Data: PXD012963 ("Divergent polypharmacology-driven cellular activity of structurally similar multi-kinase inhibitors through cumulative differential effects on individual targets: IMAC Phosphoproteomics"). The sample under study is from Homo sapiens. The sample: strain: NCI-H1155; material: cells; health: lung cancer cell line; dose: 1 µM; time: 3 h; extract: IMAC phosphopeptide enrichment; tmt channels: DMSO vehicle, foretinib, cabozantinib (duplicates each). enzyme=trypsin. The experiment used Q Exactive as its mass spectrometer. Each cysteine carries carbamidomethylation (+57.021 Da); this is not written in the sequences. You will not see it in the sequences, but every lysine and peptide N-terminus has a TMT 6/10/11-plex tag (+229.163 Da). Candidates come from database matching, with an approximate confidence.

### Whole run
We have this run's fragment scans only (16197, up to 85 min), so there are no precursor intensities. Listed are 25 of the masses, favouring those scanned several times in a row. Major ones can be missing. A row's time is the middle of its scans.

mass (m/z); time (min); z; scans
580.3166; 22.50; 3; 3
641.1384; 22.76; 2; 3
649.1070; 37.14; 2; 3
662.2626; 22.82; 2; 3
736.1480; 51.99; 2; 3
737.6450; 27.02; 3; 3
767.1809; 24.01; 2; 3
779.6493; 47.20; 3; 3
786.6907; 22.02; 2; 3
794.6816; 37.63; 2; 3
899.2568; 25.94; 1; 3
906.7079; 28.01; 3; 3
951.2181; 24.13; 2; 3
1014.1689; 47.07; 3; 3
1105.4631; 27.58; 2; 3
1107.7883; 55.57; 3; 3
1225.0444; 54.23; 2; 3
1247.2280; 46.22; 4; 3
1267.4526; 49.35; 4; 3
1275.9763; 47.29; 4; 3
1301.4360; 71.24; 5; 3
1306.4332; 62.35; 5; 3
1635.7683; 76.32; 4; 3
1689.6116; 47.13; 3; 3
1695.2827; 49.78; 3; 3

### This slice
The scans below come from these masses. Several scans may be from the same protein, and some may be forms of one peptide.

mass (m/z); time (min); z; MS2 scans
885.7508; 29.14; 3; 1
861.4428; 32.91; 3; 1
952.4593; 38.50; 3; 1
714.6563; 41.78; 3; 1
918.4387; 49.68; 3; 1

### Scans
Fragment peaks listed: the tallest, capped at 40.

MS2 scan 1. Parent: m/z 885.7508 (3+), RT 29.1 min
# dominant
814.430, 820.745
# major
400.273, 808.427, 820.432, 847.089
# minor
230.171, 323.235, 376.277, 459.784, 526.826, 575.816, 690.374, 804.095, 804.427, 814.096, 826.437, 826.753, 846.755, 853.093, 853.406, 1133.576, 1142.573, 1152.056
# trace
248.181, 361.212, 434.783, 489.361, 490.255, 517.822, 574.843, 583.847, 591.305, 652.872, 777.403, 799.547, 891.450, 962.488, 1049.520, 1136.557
Proposed peptide: METVSNASSSS[Phospho]NPSS[Phospho]PGRIK selected as M+1
Assignment confidence: low
Other candidates: METVSNASSS[Phospho]SNPSS[Phospho]PGRIK selected as M+1 (very low); METVSNASS[Phospho]SSNPSS[Phospho]PGRIK selected as M+1 (very low)
Peak identities under the best match: 376.277 (y1) | 489.361 (y2) | 323.235 (y3(2+)) | 799.547 (y5) | 400.273 (y5(2+)) | 575.816 (y8(2+)) | 361.212 (b1) | 490.255 (b2) | 591.305 (b3) | 690.374 (b4) | 777.403 (b5) | 891.450 (b6) | 962.488 (b7) | 1049.520 (b8) | 1136.557 (b9) | 434.783 (y6-H3PO4(2+)) | 526.826 (y8-H3PO4(2+)) | 583.847 (y9-H3PO4(2+)) | 230.171 (cleaved tag)

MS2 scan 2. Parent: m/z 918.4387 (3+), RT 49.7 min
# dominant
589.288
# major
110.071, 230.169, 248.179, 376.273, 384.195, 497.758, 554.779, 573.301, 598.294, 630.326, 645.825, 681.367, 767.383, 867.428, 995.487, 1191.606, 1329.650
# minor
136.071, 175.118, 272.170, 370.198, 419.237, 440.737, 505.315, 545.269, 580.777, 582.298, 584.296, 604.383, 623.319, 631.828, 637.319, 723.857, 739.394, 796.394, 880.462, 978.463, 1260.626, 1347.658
Proposed peptide: LDDGHLNNSLSS[Phospho]PVQADVYFPR
Assignment confidence: high
Peak identities: 175.118 (y1) | 272.170 (y2) | 419.237 (y3) | 582.298 (y4) | 681.367 (y5) | 796.394 (y6) | 867.428 (y7) | 995.487 (y8) | 1191.606 (y10) | 573.301 (b3) | 630.326 (b4) | 767.383 (b5) | 384.195 (b5(2+)) | 880.462 (b6) | 440.737 (b6(2+)) | 497.758 (b7(2+)) | 554.779 (b8(2+)) | 598.294 (b9(2+)) | 978.463 (y8-NH3) | 1260.626 (y11-H3PO4) | 1347.658 (y12-H3PO4) | 589.288 (b9-H2O(2+)) | 645.825 (b10-H2O(2+)) | 110.071 (H immonium) | 230.169 (cleaved tag)

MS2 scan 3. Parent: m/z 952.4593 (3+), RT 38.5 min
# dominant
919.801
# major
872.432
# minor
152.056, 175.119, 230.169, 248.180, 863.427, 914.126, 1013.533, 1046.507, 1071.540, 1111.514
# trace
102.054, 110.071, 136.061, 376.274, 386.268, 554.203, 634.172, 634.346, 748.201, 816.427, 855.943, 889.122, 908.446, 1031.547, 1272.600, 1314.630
Proposed peptide: RCS[Phospho]GLLDAPRFPEGPEEASSTLR selected as M+1
Assignment confidence: high
Peak identities: 175.119 (y1) | 634.346 (y6) | 1046.507 (y10) | 1272.600 (y12) | 872.432 (y16(2+)) | 1071.540 (y20(2+)) | 386.268 (b1) | 1111.514 (b7) | 863.427 (y16-H2O(2+)) | 1013.533 (b7-H3PO4) | 855.943 (b13-H3PO4(2+)) | 102.054 (E immonium) | 230.169 (cleaved tag)

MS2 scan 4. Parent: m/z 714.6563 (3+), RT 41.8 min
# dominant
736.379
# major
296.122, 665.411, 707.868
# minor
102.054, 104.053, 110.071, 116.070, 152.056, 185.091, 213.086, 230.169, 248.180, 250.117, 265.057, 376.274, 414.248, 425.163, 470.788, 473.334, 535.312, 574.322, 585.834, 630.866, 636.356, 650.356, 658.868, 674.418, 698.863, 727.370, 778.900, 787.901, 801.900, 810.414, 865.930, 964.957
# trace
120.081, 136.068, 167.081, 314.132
Proposed peptide: RQLAELETEDGMQES[Phospho]P
Assignment confidence: very high
Peak identities: 116.070 (y1) | 414.248 (b5(2+)) | 470.788 (b6(2+)) | 535.312 (b7(2+)) | 585.834 (b8(2+)) | 650.356 (b9(2+)) | 707.868 (b10(2+)) | 736.379 (b11(2+)) | 801.900 (b12(2+)) | 865.930 (b13(2+)) | 185.091 (y2-H3PO4) | 265.057 (y2-H2O) | 314.132 (y3-H3PO4) | 698.863 (b10-H2O(2+)) | 727.370 (b11-H2O(2+)) | 964.957 (b15-H3PO4(2+)) | 102.054 (E immonium) | 104.053 (M immonium) | 230.169 (cleaved tag)

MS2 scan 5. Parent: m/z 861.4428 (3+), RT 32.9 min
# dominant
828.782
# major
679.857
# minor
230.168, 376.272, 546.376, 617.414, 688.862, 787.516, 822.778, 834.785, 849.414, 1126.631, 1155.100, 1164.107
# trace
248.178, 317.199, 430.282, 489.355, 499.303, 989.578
Proposed peptide: SLS[Phospho]EEKEDHSDGLAGLK
Assignment confidence: very high
Peak identities: 376.272 (y1) | 489.355 (y2) | 546.376 (y3) | 617.414 (y4) | 787.516 (y6) | 989.578 (y8) | 1126.631 (y9) | 317.199 (b1) | 430.282 (b2) | 499.303 (b3-H3PO4) | 679.857 (b8-H3PO4(2+)) | 849.414 (b11-H3PO4(2+)) | 828.782 (p-H3PO4(3+)) | 230.168 (cleaved tag)

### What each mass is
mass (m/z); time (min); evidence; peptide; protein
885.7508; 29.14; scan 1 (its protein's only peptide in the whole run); METVSNASSSS[Phospho]NPSS[Phospho]PGRIK selected as M+1 (site uncertain); PDS5B (rests on one peptide)
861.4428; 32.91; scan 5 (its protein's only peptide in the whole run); SLS[Phospho]EEKEDHSDGLAGLK; MAST2 (rests on one peptide)
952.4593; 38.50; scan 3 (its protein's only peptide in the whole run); RCS[Phospho]GLLDAPRFPEGPEEASSTLR selected as M+1; MAST2 (rests on one peptide)
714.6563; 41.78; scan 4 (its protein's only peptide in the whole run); RQLAELETEDGMQES[Phospho]P; MTMR9 (rests on one peptide)
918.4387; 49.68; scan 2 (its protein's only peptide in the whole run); LDDGHLNNSLSS[Phospho]PVQADVYFPR; LGALSL (rests on one peptide)

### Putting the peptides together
- Scans 3 and 5: 2 peptides of Microtubule-associated serine/threonine-protein kinase 2 (MAST2, Q6P0Q8). These scans cover residues 874-890 and 929-951 of its 1798 residues.